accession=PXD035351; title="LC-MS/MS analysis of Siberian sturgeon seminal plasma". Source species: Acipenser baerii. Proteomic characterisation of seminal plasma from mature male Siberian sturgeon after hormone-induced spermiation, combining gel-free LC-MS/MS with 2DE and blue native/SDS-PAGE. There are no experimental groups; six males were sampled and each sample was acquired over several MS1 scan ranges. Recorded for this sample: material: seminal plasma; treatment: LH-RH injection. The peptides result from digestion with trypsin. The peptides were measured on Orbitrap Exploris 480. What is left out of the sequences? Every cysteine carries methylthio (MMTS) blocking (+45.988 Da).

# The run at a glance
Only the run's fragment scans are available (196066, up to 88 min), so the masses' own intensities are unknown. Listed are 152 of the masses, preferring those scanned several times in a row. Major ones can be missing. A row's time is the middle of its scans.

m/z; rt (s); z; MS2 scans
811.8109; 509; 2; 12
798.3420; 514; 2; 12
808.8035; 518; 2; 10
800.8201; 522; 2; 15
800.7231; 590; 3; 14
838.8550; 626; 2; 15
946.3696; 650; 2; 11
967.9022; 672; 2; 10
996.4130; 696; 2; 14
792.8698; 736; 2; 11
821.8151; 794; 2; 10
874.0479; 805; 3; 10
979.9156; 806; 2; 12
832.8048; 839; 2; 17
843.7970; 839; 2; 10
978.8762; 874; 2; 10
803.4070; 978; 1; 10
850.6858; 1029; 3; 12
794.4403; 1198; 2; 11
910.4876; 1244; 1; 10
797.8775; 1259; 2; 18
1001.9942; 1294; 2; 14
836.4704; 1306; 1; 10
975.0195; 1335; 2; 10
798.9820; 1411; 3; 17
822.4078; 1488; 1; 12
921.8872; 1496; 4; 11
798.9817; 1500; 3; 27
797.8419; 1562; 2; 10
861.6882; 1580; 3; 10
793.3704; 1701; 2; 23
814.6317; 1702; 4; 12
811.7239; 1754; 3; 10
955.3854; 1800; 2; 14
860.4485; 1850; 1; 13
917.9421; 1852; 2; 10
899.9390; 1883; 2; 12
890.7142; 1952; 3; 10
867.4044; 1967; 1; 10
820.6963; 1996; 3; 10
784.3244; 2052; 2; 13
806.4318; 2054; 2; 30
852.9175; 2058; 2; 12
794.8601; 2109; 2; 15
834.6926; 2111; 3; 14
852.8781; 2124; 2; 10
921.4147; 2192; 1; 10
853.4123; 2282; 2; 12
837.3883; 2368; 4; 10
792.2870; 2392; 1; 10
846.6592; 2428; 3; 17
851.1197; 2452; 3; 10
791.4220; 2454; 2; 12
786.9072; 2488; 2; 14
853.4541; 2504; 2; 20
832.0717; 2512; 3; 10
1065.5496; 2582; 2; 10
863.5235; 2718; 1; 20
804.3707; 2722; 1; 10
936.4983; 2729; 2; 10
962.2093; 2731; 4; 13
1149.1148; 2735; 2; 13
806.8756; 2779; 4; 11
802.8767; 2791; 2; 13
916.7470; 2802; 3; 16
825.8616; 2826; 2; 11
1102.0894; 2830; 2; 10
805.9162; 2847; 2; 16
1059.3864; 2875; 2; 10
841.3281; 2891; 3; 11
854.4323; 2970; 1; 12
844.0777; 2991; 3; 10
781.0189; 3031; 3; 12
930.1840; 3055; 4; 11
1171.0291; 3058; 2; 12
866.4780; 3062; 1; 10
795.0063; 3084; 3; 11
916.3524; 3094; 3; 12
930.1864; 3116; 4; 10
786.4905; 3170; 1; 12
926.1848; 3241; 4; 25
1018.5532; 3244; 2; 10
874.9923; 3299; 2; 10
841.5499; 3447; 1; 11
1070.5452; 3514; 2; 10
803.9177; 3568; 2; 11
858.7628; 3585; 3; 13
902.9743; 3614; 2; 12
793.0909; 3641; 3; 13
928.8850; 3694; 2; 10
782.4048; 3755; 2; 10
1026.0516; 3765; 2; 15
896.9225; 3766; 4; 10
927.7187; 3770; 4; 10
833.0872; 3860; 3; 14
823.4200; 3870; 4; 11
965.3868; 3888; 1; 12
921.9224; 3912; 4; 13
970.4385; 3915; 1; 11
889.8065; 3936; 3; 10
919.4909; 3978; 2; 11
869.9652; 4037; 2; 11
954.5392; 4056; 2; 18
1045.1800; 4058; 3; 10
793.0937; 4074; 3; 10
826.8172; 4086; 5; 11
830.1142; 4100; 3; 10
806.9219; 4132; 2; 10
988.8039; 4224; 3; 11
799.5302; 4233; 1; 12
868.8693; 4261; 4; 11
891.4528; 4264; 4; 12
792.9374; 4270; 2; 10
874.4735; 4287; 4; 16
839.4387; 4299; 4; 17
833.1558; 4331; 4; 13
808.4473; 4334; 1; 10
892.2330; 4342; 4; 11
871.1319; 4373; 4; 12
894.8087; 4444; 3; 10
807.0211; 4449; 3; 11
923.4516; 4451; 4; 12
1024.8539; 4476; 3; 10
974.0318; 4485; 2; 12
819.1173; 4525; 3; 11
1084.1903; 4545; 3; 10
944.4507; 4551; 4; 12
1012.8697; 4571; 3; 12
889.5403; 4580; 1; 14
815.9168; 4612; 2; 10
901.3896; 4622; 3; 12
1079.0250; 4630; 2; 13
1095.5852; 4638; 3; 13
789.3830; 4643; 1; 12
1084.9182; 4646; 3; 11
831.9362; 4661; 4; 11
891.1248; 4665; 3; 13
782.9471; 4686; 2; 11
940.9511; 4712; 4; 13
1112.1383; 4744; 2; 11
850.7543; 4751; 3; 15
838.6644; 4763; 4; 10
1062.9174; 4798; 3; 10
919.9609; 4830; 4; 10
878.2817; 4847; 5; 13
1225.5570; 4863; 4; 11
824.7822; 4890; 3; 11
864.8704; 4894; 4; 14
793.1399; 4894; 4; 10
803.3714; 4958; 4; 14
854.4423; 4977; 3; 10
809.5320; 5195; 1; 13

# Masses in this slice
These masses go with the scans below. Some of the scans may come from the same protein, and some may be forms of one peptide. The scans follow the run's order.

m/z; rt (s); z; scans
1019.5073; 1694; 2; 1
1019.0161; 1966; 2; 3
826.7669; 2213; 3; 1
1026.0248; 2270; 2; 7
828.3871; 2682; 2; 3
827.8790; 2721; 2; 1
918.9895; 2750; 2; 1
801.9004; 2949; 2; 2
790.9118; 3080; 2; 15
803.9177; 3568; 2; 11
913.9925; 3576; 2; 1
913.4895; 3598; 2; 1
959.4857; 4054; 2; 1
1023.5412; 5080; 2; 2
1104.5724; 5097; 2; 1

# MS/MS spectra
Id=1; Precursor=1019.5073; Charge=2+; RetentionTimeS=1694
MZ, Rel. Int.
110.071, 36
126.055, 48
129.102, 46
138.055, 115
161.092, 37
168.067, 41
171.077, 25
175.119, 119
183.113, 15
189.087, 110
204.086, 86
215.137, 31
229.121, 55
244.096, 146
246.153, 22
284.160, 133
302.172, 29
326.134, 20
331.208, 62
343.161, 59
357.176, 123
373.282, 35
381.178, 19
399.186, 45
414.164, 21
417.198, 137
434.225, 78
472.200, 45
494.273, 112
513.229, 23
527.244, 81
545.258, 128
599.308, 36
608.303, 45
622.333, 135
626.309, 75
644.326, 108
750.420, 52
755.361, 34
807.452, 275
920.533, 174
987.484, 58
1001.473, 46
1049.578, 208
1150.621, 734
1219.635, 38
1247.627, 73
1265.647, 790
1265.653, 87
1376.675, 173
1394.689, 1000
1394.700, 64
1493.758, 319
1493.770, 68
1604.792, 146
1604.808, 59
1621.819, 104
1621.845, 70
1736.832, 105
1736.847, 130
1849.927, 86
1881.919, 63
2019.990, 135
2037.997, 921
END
Ions assigned: 175.119: y1; 331.208: y3; 494.273: y4; 622.333: y5; 750.420: y6; 807.452: y7; 920.533: y8; 1049.578: y9; 1150.621: y10; 1265.647: y11; 1394.689: y12; 1493.758: y13; 1621.819: y14; 1736.847: y15; 1849.927: y16; 189.087: b2; 302.172: b3; 417.198: b4; 545.258: b5; 644.326: b6; 1247.627: y11-18; 1376.675: y12-18; 1604.792: y14-17; 171.077: b2-18; 284.160: b3-18; 399.186: b4-18; 527.244: b5-18; 626.309: b6-18; 755.361: b7-18; 161.092: a2; 215.137: internal-TI; 343.161: internal-DQV; 357.176: internal-IDQ
Call: STIDQVEN(+0.98)TELGKQYGVR 0.99
Protein: Apolipoprotein A-I-like (APOA1, A0AAD8CEY7, Acipenser oxyrinchus)

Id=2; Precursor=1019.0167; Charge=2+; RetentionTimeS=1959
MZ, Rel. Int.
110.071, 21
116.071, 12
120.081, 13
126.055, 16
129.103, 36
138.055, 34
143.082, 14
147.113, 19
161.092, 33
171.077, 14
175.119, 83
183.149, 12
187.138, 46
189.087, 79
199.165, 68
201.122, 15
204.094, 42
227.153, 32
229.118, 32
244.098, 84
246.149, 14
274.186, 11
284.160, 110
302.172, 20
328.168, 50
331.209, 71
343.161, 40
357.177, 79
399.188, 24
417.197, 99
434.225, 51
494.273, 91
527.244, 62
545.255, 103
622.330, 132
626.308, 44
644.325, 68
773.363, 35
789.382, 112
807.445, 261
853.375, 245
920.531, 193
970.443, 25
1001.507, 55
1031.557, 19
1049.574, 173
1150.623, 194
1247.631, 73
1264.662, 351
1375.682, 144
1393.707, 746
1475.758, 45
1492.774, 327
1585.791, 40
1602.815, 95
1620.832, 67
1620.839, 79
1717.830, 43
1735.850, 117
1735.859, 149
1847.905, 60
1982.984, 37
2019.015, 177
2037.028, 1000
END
Compared with scan 1, this peptide measures about 0.98 Da lighter. Shared peaks include that scan's y1, y3, y4, y5, y7, y8, y9 and y10. Shifted by that mass: that scan's y11 to 1264.662, y12 to 1393.707, y13 to 1492.774, y14 to 1620.832, y15 to 1735.859.
Ions assigned: 175.119: y1; 274.186: y2; 331.209: y3; 494.273: y4; 622.330: y5; 807.445: y7; 920.531: y8; 1049.574: y9; 1150.623: y10; 1264.662: y11; 1393.707: y12; 1492.774: y13; 1620.832: y14; 1735.859: y15; 189.087: b2; 302.172: b3; 417.197: b4; 545.255: b5; 644.325: b6; 773.363: b7; 1031.557: y9-18; 1247.631: y11-17; 1475.758: y13-17; 1602.815: y14-18; 171.077: b2-18; 284.160: b3-18; 399.188: b4-18; 527.244: b5-18; 626.308: b6-18; 970.443: b9-18; 161.092: a2; 2037.028: p; 201.122: internal-ID-28; 229.118: internal-ID; 343.161: internal-DQV; 357.177: internal-IDQ
Call: STIDQVENTELGKQYGVR 0.99
Protein: Apolipoprotein A-I-like (APOA1, A0AAD8CEY7, Acipenser oxyrinchus)

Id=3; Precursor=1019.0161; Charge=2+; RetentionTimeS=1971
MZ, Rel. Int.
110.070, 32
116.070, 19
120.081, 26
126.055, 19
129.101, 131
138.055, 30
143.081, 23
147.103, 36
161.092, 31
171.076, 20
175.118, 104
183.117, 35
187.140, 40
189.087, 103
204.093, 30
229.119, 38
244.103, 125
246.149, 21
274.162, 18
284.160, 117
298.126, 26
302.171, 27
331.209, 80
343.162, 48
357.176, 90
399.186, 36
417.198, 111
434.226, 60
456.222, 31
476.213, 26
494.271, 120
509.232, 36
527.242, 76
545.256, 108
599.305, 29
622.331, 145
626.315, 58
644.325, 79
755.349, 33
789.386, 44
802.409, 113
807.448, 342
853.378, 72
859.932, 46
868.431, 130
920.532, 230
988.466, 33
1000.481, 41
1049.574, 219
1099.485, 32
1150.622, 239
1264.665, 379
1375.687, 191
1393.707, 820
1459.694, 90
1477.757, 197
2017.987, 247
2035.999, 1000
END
The same precursor as scan 2 and at about the same time. The peaks in common include scan 2's y4, y5, y7, y8, y9, y10, y11 and y12.
Ions assigned: 175.118: y1; 331.209: y3; 494.271: y4; 622.331: y5; 807.448: y7; 920.532: y8; 1049.574: y9; 1150.622: y10; 1264.665: y11; 1393.707: y12; 868.431: y15^2+; 189.087: b2; 302.171: b3; 417.198: b4; 545.256: b5; 644.325: b6; 988.466: b9; 1375.687: y12-18; 802.409: y14-17^2+; 171.076: b2-18; 284.160: b3-18; 399.186: b4-18; 527.242: b5-18; 626.315: b6-18; 1099.485: b10-18; 161.092: a2; 229.119: internal-ID; 343.162: internal-DQV; 357.176: internal-IDQ
Call: STIDQVENTELGKQYGVR 0.99
Protein: Apolipoprotein A-I-like (APOA1, A0AAD8CEY7, Acipenser oxyrinchus)

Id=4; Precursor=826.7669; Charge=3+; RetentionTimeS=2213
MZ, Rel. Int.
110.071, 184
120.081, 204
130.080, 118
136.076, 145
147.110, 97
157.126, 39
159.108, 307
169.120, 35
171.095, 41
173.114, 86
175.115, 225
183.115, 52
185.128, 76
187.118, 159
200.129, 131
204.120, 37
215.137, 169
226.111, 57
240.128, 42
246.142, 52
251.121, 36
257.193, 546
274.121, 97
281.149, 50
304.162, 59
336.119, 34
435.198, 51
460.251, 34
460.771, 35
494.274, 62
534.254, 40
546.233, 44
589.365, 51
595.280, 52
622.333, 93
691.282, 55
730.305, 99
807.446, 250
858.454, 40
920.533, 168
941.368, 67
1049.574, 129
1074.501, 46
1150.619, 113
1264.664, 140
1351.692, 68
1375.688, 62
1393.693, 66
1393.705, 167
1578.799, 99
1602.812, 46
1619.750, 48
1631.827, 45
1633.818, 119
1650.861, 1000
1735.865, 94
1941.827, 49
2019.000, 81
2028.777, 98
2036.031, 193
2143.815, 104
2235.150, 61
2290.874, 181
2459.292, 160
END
Compared with scan 2, this peptide measures about 441.26 Da heavier. Shared peaks include that scan's y5, y7, y8, y9, y10, y11, y12 and y15. Moved by the same mass: that scan's b4 to 858.454 (b8 here).
Ions assigned: 175.115: y1; 494.274: y4; 622.333: y5; 807.446: y7; 920.533: y8; 460.771: y8^2+; 1049.574: y9; 1150.619: y10; 1264.664: y11; 1393.705: y12; 1735.865: y15; 858.454: b8; 1375.688: y12-18; 1602.812: y14-18; 2019.000: y18-18; 215.137: a2; 136.076: imm. Y
Call: ELAKSTIDQVENTELGKQYGVR 0.99
Protein: Apolipoprotein A-I-like (APOA1, A0AAD8CEY7, Acipenser oxyrinchus)

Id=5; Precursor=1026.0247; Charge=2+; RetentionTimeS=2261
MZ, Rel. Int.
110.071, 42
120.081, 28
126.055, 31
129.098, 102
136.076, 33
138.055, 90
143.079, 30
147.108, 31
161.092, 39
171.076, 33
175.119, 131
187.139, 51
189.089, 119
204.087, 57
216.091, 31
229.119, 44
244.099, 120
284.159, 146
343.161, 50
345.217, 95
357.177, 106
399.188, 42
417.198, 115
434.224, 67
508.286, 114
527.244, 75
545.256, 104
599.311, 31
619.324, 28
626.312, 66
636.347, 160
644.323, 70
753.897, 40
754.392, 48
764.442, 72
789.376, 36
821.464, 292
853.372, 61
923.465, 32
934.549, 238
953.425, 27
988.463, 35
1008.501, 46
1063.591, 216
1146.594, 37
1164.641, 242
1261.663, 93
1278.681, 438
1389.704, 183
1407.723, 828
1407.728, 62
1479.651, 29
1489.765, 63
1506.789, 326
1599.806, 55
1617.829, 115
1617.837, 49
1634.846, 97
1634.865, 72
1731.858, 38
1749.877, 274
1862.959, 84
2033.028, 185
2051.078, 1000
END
Ions assigned: -
Call: not identified

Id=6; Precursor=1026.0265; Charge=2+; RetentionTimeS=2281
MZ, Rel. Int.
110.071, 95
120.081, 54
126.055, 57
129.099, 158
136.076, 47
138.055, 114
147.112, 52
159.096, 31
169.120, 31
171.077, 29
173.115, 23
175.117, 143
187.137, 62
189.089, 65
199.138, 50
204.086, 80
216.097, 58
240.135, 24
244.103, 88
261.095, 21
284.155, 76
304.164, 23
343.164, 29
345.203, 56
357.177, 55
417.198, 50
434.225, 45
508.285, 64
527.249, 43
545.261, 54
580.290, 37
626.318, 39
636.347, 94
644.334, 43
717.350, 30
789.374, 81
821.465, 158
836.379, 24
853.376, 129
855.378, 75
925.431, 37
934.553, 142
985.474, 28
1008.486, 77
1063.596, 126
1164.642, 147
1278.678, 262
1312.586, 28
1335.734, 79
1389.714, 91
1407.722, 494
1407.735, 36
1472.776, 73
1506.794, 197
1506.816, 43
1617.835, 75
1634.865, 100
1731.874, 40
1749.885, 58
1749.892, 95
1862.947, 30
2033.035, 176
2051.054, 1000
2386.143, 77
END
Ions assigned: 508.285: y4; 636.347: y5; 821.465: y7; 934.553: y8; 1063.596: y9; 1164.642: y10; 1278.678: y11; 1407.722: y12; 1506.794: y13; 1634.865: y14; 1749.885: y15; 189.089: b2; 417.198: b4; 545.261: b5; 644.334: b6; 1862.947: b17; 1389.714: y12-18; 1617.835: y14-17; 1731.874: y15-18; 171.077: b2-18; 284.155: b3-18; 527.249: b5-18; 626.318: b6-18; 2051.054: p; 216.097: internal-NT; 343.164: internal-DQV; 357.177: internal-IDQ; 136.076: imm. Y
Call: STIDQVENTELGKQYGVR(+14.02) 0.30 or STIDQVENTELGK(+14.02)QYGVR 0.20
Protein: Apolipoprotein A-I-like (APOA1, A0AAD8CEY7, Acipenser oxyrinchus), if the peptide is right

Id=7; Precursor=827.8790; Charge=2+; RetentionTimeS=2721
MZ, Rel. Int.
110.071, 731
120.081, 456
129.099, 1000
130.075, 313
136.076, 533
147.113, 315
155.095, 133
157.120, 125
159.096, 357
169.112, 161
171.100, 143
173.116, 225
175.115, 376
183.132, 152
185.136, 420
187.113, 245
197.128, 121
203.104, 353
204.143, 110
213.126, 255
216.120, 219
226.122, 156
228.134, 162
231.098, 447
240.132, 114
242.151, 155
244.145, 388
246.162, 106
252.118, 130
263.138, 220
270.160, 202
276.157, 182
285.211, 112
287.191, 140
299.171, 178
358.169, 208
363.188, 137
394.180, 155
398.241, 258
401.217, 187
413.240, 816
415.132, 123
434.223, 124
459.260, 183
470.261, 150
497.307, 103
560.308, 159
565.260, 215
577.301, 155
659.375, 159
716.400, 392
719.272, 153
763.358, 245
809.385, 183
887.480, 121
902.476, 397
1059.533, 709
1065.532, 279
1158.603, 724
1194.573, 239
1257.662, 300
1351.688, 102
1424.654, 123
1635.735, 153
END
Ions assigned: 147.113: y1; 560.308: y5; 659.375: y6; 716.400: y7; 902.476: y8; 1065.532: y9; 1194.573: y10; 1424.654: y12; 231.098: b2; 203.104: a2; 136.076: imm. Y
Call: TETEEYWGVENLGK 0.99
Protein: Complement component C8 beta chain (C8B, A0AAD8G1G0, Acipenser oxyrinchus)

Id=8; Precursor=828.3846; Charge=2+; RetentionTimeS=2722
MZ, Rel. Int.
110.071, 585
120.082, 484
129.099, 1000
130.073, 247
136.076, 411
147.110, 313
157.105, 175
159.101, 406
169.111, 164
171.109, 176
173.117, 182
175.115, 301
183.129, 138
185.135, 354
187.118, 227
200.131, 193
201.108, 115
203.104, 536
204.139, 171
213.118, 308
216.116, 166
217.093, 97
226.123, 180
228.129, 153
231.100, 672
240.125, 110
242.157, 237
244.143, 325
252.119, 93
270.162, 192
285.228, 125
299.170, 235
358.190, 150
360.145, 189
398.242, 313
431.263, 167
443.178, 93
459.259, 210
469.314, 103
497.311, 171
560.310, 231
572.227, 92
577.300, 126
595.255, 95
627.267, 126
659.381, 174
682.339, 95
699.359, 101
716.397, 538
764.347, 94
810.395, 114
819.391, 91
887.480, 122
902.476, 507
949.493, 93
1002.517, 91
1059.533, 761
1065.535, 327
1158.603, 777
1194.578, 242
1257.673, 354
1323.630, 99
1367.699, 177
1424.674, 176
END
Ions assigned: 147.110: y1; 431.263: y4; 560.310: y5; 659.381: y6; 716.397: y7; 902.476: y8; 1065.535: y9; 1194.578: y10; 1323.630: y11; 1424.674: y12; 231.100: b2; 699.359: y7-17; 443.178: b4-18; 572.227: b5-18; 203.104: a2; 136.076: imm. Y
Call: TETEEYWGVENLGK isolated at M+1 0.99
Protein: Complement component C8 beta chain (C8B, A0AAD8G1G0, Acipenser oxyrinchus)

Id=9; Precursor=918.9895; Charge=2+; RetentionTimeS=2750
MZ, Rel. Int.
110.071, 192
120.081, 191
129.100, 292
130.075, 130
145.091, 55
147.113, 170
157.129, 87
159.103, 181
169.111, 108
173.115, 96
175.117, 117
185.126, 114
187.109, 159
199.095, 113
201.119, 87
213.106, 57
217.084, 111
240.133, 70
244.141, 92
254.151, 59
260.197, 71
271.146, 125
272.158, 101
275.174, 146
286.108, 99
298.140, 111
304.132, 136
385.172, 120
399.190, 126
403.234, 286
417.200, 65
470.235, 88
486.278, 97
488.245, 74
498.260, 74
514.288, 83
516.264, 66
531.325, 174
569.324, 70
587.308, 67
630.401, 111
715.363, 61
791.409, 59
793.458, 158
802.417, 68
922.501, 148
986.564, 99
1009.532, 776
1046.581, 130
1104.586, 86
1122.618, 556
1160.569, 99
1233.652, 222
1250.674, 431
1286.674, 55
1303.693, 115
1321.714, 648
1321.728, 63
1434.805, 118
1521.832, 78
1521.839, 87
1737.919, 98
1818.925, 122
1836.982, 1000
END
Ions assigned: 147.113: y1; 275.174: y3; 531.325: y5; 630.401: y6; 793.458: y7; 922.501: y8; 1009.532: y9; 1122.618: y10; 1250.674: y11; 1321.714: y12; 1434.805: y13; 1521.832: y14; 1737.919: y16; 187.109: b2; 516.264: b5; 587.308: b6; 715.363: b7; 1233.652: y11-17; 1303.693: y12-18; 298.140: b3-18; 385.172: b4-18; 498.260: b5-18; 1836.982: p; 217.084: internal-SE; 417.200: internal-SESL
Call: VSESLAQLSEYVQKGAK 0.99
Protein: Apolipoprotein A-I-like (APOA1, A0AAD8CEY7, Acipenser oxyrinchus)

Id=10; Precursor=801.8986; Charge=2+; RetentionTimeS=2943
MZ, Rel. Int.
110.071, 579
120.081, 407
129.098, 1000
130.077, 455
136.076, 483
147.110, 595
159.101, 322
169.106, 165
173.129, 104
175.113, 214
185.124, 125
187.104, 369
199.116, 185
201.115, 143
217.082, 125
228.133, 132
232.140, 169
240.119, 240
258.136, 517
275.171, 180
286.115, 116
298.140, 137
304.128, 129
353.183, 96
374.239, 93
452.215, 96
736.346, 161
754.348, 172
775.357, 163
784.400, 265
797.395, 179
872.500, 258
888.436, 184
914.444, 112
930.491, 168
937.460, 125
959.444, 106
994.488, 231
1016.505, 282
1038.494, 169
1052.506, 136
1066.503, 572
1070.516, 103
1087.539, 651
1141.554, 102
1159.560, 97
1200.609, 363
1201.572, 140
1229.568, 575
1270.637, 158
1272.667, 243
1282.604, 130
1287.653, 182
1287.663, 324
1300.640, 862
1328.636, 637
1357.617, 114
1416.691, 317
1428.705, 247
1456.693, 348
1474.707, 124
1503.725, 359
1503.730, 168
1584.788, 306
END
Compared with scan 9, this peptide measures about 234.18 Da lighter. The peaks in common include that scan's b2 and y1. Moved by the same mass: scan 9's y9 to 775.357 (y6 here), y10 to 888.436 (y7 here), y11 to 1016.505 (y8 here), y12 to 1087.539 (y9 here), y13 to 1200.609 (y10 here).
Ions assigned: 147.110: y1; 275.171: y2; 374.239: y3; 775.357: y6; 888.436: y7; 1016.505: y8; 1087.539: y9; 1200.609: y10; 1287.653: y11; 1416.691: y12; 1503.730: y13; 187.104: b2; 1066.503: b10; 1229.568: b11; 1328.636: b12; 1456.693: b13; 1070.516: y9-17; 1270.637: y11-17; 298.140: b3-18; 1201.572: a11; 1300.640: a12; 1428.705: a13; 136.076: imm. Y
Call: VSESLAQLSEYVQK with a sodium ion in place of a proton (+21.982 Da); the site is not settled 0.90
Protein: Apolipoprotein A-I-like (APOA1, A0AAD8CEY7, Acipenser oxyrinchus)

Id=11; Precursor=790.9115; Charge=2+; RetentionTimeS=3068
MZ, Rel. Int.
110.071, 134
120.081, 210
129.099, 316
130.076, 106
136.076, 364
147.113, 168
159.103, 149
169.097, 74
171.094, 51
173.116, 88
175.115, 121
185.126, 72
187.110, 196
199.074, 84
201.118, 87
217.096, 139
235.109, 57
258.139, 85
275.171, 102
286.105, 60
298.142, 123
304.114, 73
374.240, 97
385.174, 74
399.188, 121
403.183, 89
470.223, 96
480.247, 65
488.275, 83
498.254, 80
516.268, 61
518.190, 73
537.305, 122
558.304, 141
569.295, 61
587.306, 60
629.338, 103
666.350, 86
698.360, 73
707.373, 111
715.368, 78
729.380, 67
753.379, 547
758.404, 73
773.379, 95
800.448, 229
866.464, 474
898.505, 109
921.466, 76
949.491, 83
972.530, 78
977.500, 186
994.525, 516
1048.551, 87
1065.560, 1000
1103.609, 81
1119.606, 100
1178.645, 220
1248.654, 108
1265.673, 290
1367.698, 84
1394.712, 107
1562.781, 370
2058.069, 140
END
Compared with scan 10, the neutral mass is about 21.97 Da lighter. Recurring here: scan 10's b2, y1, y2 and y3. Moved by the same mass: scan 10's y6 to 753.379, y7 to 866.464, y8 to 994.525, y9 to 1065.560, y10 to 1178.645.
Ions assigned: 147.113: y1; 275.171: y2; 374.240: y3; 537.305: y4; 666.350: y5; 753.379: y6; 866.464: y7; 994.525: y8; 1065.560: y9; 1178.645: y10; 1265.673: y11; 1394.712: y12; 187.110: b2; 403.183: b4; 516.268: b5; 587.306: b6; 715.368: b7; 977.500: y8-17; 1248.654: y11-17; 169.097: b2-18; 298.142: b3-18; 385.174: b4-18; 498.254: b5-18; 569.295: b6-18; 488.275: a5; 286.105: internal-SES-18; 304.114: internal-SES; 136.076: imm. Y
Call: VSESLAQLSEYVQK 0.99
Protein: Apolipoprotein A-I-like (APOA1, A0AAD8CEY7, Acipenser oxyrinchus)

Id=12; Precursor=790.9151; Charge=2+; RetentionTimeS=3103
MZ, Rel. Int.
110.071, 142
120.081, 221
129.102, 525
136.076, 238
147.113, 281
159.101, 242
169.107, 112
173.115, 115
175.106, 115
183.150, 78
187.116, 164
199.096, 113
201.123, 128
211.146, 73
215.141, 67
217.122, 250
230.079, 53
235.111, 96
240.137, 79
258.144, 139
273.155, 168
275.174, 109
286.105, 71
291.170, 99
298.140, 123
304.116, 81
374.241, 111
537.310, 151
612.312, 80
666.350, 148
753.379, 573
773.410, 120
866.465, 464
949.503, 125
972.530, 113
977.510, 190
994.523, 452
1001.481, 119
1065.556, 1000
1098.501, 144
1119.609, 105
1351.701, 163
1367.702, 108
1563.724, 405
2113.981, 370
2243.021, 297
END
The same precursor as scan 11. Shared peaks include scan 11's y2, y3, y4, y5, y6, y7, y8 and y9.
Ions assigned: 147.113: y1; 275.174: y2; 374.241: y3; 537.310: y4; 666.350: y5; 753.379: y6; 866.465: y7; 994.523: y8; 1065.556: y9; 129.102: y1-18; 258.144: y2-17; 977.510: y8-17; 298.140: b3-18; 201.123: internal-SL; 286.105: internal-SES-18; 304.116: internal-SES; 136.076: imm. Y
Call: VSESLAQLSEYVQK 0.99
Protein: Apolipoprotein A-I-like (APOA1, A0AAD8CEY7, Acipenser oxyrinchus)

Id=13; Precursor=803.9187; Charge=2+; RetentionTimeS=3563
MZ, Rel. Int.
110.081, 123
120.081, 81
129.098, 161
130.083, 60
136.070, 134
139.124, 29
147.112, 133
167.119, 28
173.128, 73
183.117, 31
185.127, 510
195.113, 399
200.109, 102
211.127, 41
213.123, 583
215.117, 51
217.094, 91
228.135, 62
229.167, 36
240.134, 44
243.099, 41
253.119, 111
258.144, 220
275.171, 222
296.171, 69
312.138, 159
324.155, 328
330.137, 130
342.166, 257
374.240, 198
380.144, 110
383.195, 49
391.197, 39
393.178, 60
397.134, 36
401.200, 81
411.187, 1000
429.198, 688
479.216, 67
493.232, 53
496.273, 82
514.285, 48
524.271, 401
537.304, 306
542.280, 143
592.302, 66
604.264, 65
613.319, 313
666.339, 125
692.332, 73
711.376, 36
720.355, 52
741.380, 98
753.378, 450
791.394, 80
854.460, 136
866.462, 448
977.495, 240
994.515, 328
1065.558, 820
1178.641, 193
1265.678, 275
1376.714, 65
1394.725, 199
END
Relative to scan 12, this peptide measures about 26.01 Da heavier. The peaks in common include that scan's y1, y2, y3, y4, y6, y7, y8 and y9.
Ions assigned: 147.112: y1; 275.171: y2; 374.240: y3; 537.304: y4; 753.378: y6; 866.462: y7; 994.515: y8; 1065.558: y9; 1178.641: y10; 1265.678: y11; 1394.725: y12; 213.123: b2; 342.166: b3; 429.198: b4; 542.280: b5; 613.319: b6; 741.380: b7; 854.460: b8; 258.144: y2-17; 977.495: y8-17; 1376.714: y12-18; 195.113: b2-18; 324.155: b3-18; 411.187: b4-18; 524.271: b5-18; 185.127: a2; 401.200: a4; 514.285: a5; 228.135: internal-VQ; 380.144: internal-SEY; 391.197: internal-YVQ; 479.216: internal-SEYV; 493.232: internal-LSEY
Call: (+26.02)-VSESLAQLSEYVQK 0.90
Protein: Apolipoprotein A-I-like (APOA1, A0AAD8CEY7, Acipenser oxyrinchus)

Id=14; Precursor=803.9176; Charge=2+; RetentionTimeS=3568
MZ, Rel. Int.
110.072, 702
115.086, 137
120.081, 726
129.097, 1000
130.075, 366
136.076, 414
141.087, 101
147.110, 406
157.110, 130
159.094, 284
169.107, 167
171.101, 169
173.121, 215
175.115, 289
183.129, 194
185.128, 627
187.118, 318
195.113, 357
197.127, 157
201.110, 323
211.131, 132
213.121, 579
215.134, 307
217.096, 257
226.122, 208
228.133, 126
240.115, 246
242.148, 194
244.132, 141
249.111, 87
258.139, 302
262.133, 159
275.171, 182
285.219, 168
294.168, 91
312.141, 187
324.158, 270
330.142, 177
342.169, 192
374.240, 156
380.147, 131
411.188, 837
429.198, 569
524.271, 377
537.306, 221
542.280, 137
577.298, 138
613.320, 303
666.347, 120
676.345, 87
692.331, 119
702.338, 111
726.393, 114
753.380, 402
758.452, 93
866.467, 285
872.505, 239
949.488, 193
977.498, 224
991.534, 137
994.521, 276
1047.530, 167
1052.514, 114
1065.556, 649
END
The same precursor as scan 13 and at about the same time. Recurring here: that scan's y1, y2, y3, y4, y6, y7, y8 and y9.
Ions assigned: 147.110: y1; 275.171: y2; 374.240: y3; 537.306: y4; 666.347: y5; 753.380: y6; 866.467: y7; 994.521: y8; 1065.556: y9; 213.121: b2; 342.169: b3; 429.198: b4; 542.280: b5; 613.320: b6; 977.498: y8-17; 195.113: b2-18; 324.158: b3-18; 411.188: b4-18; 524.271: b5-18; 1052.514: b10-18; 185.128: a2; 228.133: internal-VQ; 242.148: internal-QL; 380.147: internal-SEY; 136.076: imm. Y
Call: (+26.02)-VSESLAQLSEYVQK 0.90
Protein: Apolipoprotein A-I-like (APOA1, A0AAD8CEY7, Acipenser oxyrinchus)

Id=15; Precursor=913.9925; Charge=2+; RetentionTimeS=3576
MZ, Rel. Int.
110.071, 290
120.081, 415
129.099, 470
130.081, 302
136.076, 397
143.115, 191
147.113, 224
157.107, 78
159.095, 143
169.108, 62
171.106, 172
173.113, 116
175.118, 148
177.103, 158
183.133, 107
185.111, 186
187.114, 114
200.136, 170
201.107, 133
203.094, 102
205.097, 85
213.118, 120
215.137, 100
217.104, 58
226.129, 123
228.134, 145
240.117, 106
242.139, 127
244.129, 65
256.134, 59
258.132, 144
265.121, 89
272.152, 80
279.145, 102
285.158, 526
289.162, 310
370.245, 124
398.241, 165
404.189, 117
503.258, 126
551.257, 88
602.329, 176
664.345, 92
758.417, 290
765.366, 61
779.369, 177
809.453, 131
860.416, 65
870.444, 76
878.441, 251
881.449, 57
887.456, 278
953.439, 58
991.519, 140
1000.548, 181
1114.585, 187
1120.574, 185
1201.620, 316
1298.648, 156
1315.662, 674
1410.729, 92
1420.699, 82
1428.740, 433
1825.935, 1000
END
Ions assigned: 175.118: y1; 289.162: y2; 404.189: y3; 503.258: y4; 602.329: y5; 758.417: y7; 887.456: y8; 1000.548: y9; 1114.585: y10; 1201.620: y11; 1315.662: y12; 1428.740: y13; 285.158: b3; 398.241: b4; 157.107: y1-18; 870.444: y8-17; 1298.648: y12-17; 1410.729: y13-18; 370.245: a4
Call: GINILNSNLEGVVVDNR isolated at M+1 0.99
Protein: Complement component C8 beta chain (C8B, A0AAD8G1G0, Acipenser oxyrinchus)

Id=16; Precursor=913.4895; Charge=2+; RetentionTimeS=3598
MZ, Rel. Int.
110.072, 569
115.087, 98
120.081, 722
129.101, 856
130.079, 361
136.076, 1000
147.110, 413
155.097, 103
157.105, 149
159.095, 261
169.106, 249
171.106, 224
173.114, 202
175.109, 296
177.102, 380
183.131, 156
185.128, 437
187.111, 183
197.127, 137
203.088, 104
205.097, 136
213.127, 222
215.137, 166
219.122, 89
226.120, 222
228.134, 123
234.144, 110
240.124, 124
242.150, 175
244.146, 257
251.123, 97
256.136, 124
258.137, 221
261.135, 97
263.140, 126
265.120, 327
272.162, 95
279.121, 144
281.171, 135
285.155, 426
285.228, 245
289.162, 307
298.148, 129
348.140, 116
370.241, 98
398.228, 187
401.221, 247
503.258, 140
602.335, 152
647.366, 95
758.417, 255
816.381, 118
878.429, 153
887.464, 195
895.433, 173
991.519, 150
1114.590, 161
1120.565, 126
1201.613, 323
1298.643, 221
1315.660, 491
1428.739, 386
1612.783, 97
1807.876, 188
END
Ions assigned: 289.162: y2; 503.258: y4; 602.335: y5; 758.417: y7; 887.464: y8; 1114.590: y10; 1201.613: y11; 1315.660: y12; 1428.739: y13; 285.155: b3; 1298.643: y12-17
Call: GINILNSNLEGVVVDNR 0.99
Protein: Complement component C8 beta chain (C8B, A0AAD8G1G0, Acipenser oxyrinchus)

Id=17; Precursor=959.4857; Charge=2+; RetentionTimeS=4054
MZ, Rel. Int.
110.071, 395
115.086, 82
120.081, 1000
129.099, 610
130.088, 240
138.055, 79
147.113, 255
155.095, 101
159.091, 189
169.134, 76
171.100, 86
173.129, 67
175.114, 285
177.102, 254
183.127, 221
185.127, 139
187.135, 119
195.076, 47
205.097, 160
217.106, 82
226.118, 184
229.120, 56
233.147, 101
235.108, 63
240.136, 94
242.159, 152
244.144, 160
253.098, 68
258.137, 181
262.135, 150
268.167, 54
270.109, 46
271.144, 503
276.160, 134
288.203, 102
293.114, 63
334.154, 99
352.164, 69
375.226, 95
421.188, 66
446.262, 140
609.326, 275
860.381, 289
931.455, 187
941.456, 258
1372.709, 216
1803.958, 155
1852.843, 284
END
Ions assigned: 147.113: y1; 276.160: y2; 375.226: y3; 446.262: y4; 609.326: y5; 205.097: b2; 352.164: b3; 130.088: y1-17; 334.154: b3-18; 177.102: a2; 120.081: imm. F
Call: FGFNSDQSVLTIYAVEK 0.90
Protein: Neural cell adhesion molecule 1-B-like (Ncam1, A0AAD8CR73, Acipenser oxyrinchus)

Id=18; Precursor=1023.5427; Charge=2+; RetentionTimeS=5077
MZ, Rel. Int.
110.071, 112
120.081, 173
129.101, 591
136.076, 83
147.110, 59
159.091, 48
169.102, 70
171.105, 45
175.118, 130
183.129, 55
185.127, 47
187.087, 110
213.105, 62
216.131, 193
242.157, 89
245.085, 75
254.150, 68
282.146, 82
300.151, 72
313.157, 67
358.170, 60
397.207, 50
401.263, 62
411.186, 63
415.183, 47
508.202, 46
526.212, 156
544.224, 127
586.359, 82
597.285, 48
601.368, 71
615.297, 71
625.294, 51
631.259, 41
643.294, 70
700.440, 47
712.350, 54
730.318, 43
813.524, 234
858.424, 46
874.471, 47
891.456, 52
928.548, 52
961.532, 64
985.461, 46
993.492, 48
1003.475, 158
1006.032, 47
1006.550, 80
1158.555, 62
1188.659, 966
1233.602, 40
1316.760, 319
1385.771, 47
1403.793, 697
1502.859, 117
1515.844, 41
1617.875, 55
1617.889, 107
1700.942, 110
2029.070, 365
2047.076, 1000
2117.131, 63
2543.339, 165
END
Ions assigned: 175.118: y1; 1403.793: y12; 1502.859: y13; 1617.875: y14; 300.151: b3; 544.224: b5; 643.294: b6; 1385.771: y12-18; 282.146: b3-18; 411.186: b4-18; 526.212: b5-18; 625.294: b6-18; 615.297: a6; 508.202: internal-YSQE; 136.076: imm. Y
Call: ADLEDVRAKVAPYSQEVR 0.55
Protein: Apolipoprotein A-I-like (APOA1, A0AAD8CEY7, Acipenser oxyrinchus), if the peptide is right

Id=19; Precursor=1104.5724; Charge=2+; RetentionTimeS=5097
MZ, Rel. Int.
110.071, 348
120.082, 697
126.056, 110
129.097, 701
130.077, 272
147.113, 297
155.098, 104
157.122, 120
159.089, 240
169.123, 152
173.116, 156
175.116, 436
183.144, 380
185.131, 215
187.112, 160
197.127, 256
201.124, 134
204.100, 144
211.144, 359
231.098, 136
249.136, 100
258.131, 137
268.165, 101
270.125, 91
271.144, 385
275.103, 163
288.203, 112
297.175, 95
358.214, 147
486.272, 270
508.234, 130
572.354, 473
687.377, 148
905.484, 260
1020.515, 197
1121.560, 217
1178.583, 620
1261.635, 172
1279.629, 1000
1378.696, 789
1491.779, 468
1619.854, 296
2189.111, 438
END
Ions assigned: 175.116: y1; 288.203: y2; 572.354: y5; 687.377: y6; 905.484: y8; 1020.515: y9; 1121.560: y10; 1178.583: y11; 1279.629: y12; 1378.696: y13; 1491.779: y14; 1619.854: y15; 231.098: b2; 201.124: internal-VT; 211.144: internal-PL; 358.214: internal-PLF; 486.272: internal-PLFQ; 120.082: imm. F
Call: TEPLFQLVTGTDFAN(+0.98)GNLIR isolated at M+1 0.90
Protein: Complement component C8 beta chain (C8B, A0AAD8G1G0, Acipenser oxyrinchus)

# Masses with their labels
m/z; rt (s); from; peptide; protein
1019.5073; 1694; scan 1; STIDQVEN(+0.98)TELGKQYGVR; APOA1
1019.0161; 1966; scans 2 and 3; STIDQVENTELGKQYGVR; APOA1
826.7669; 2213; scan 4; ELAKSTIDQVENTELGKQYGVR; APOA1
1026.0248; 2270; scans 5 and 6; STIDQVENTELGKQYGVR(+14.02) (only a guess); APOA1, if the peptide is right
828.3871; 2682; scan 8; TETEEYWGVENLGK isolated at M+1; C8B
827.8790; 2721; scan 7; TETEEYWGVENLGK; C8B
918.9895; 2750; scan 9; VSESLAQLSEYVQKGAK; APOA1
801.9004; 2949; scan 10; VSESLAQLSEYVQK plus a sodium ion in place of a proton (+21.982 Da), site not determined; APOA1
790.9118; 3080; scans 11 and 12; VSESLAQLSEYVQK; APOA1
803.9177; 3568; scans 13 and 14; (+26.02)-VSESLAQLSEYVQK; APOA1
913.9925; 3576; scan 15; GINILNSNLEGVVVDNR isolated at M+1; C8B
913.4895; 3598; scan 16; GINILNSNLEGVVVDNR; C8B
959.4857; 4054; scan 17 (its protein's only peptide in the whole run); FGFNSDQSVLTIYAVEK; Ncam1 (rests on one peptide)
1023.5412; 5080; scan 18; ADLEDVRAKVAPYSQEVR (uncertain); APOA1, if the peptide is right
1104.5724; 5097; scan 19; TEPLFQLVTGTDFAN(+0.98)GNLIR isolated at M+1; C8B

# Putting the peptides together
- Scans 1, 2, 3, 4, 9, 10, 11, 12, 13 and 14: 4 peptides of Apolipoprotein A-I-like (APOA1, A0AAD8CEY7, Acipenser oxyrinchus). These scans cover residues 47-85 of its 265 residues. Scans 6 and 18 may belong here too.
- Scans 7, 8, 15, 16 and 19: 3 peptides of Complement component C8 beta chain (C8B, A0AAD8G1G0, Acipenser oxyrinchus). These scans cover residues 146-176 and 449-468 of its 572 residues.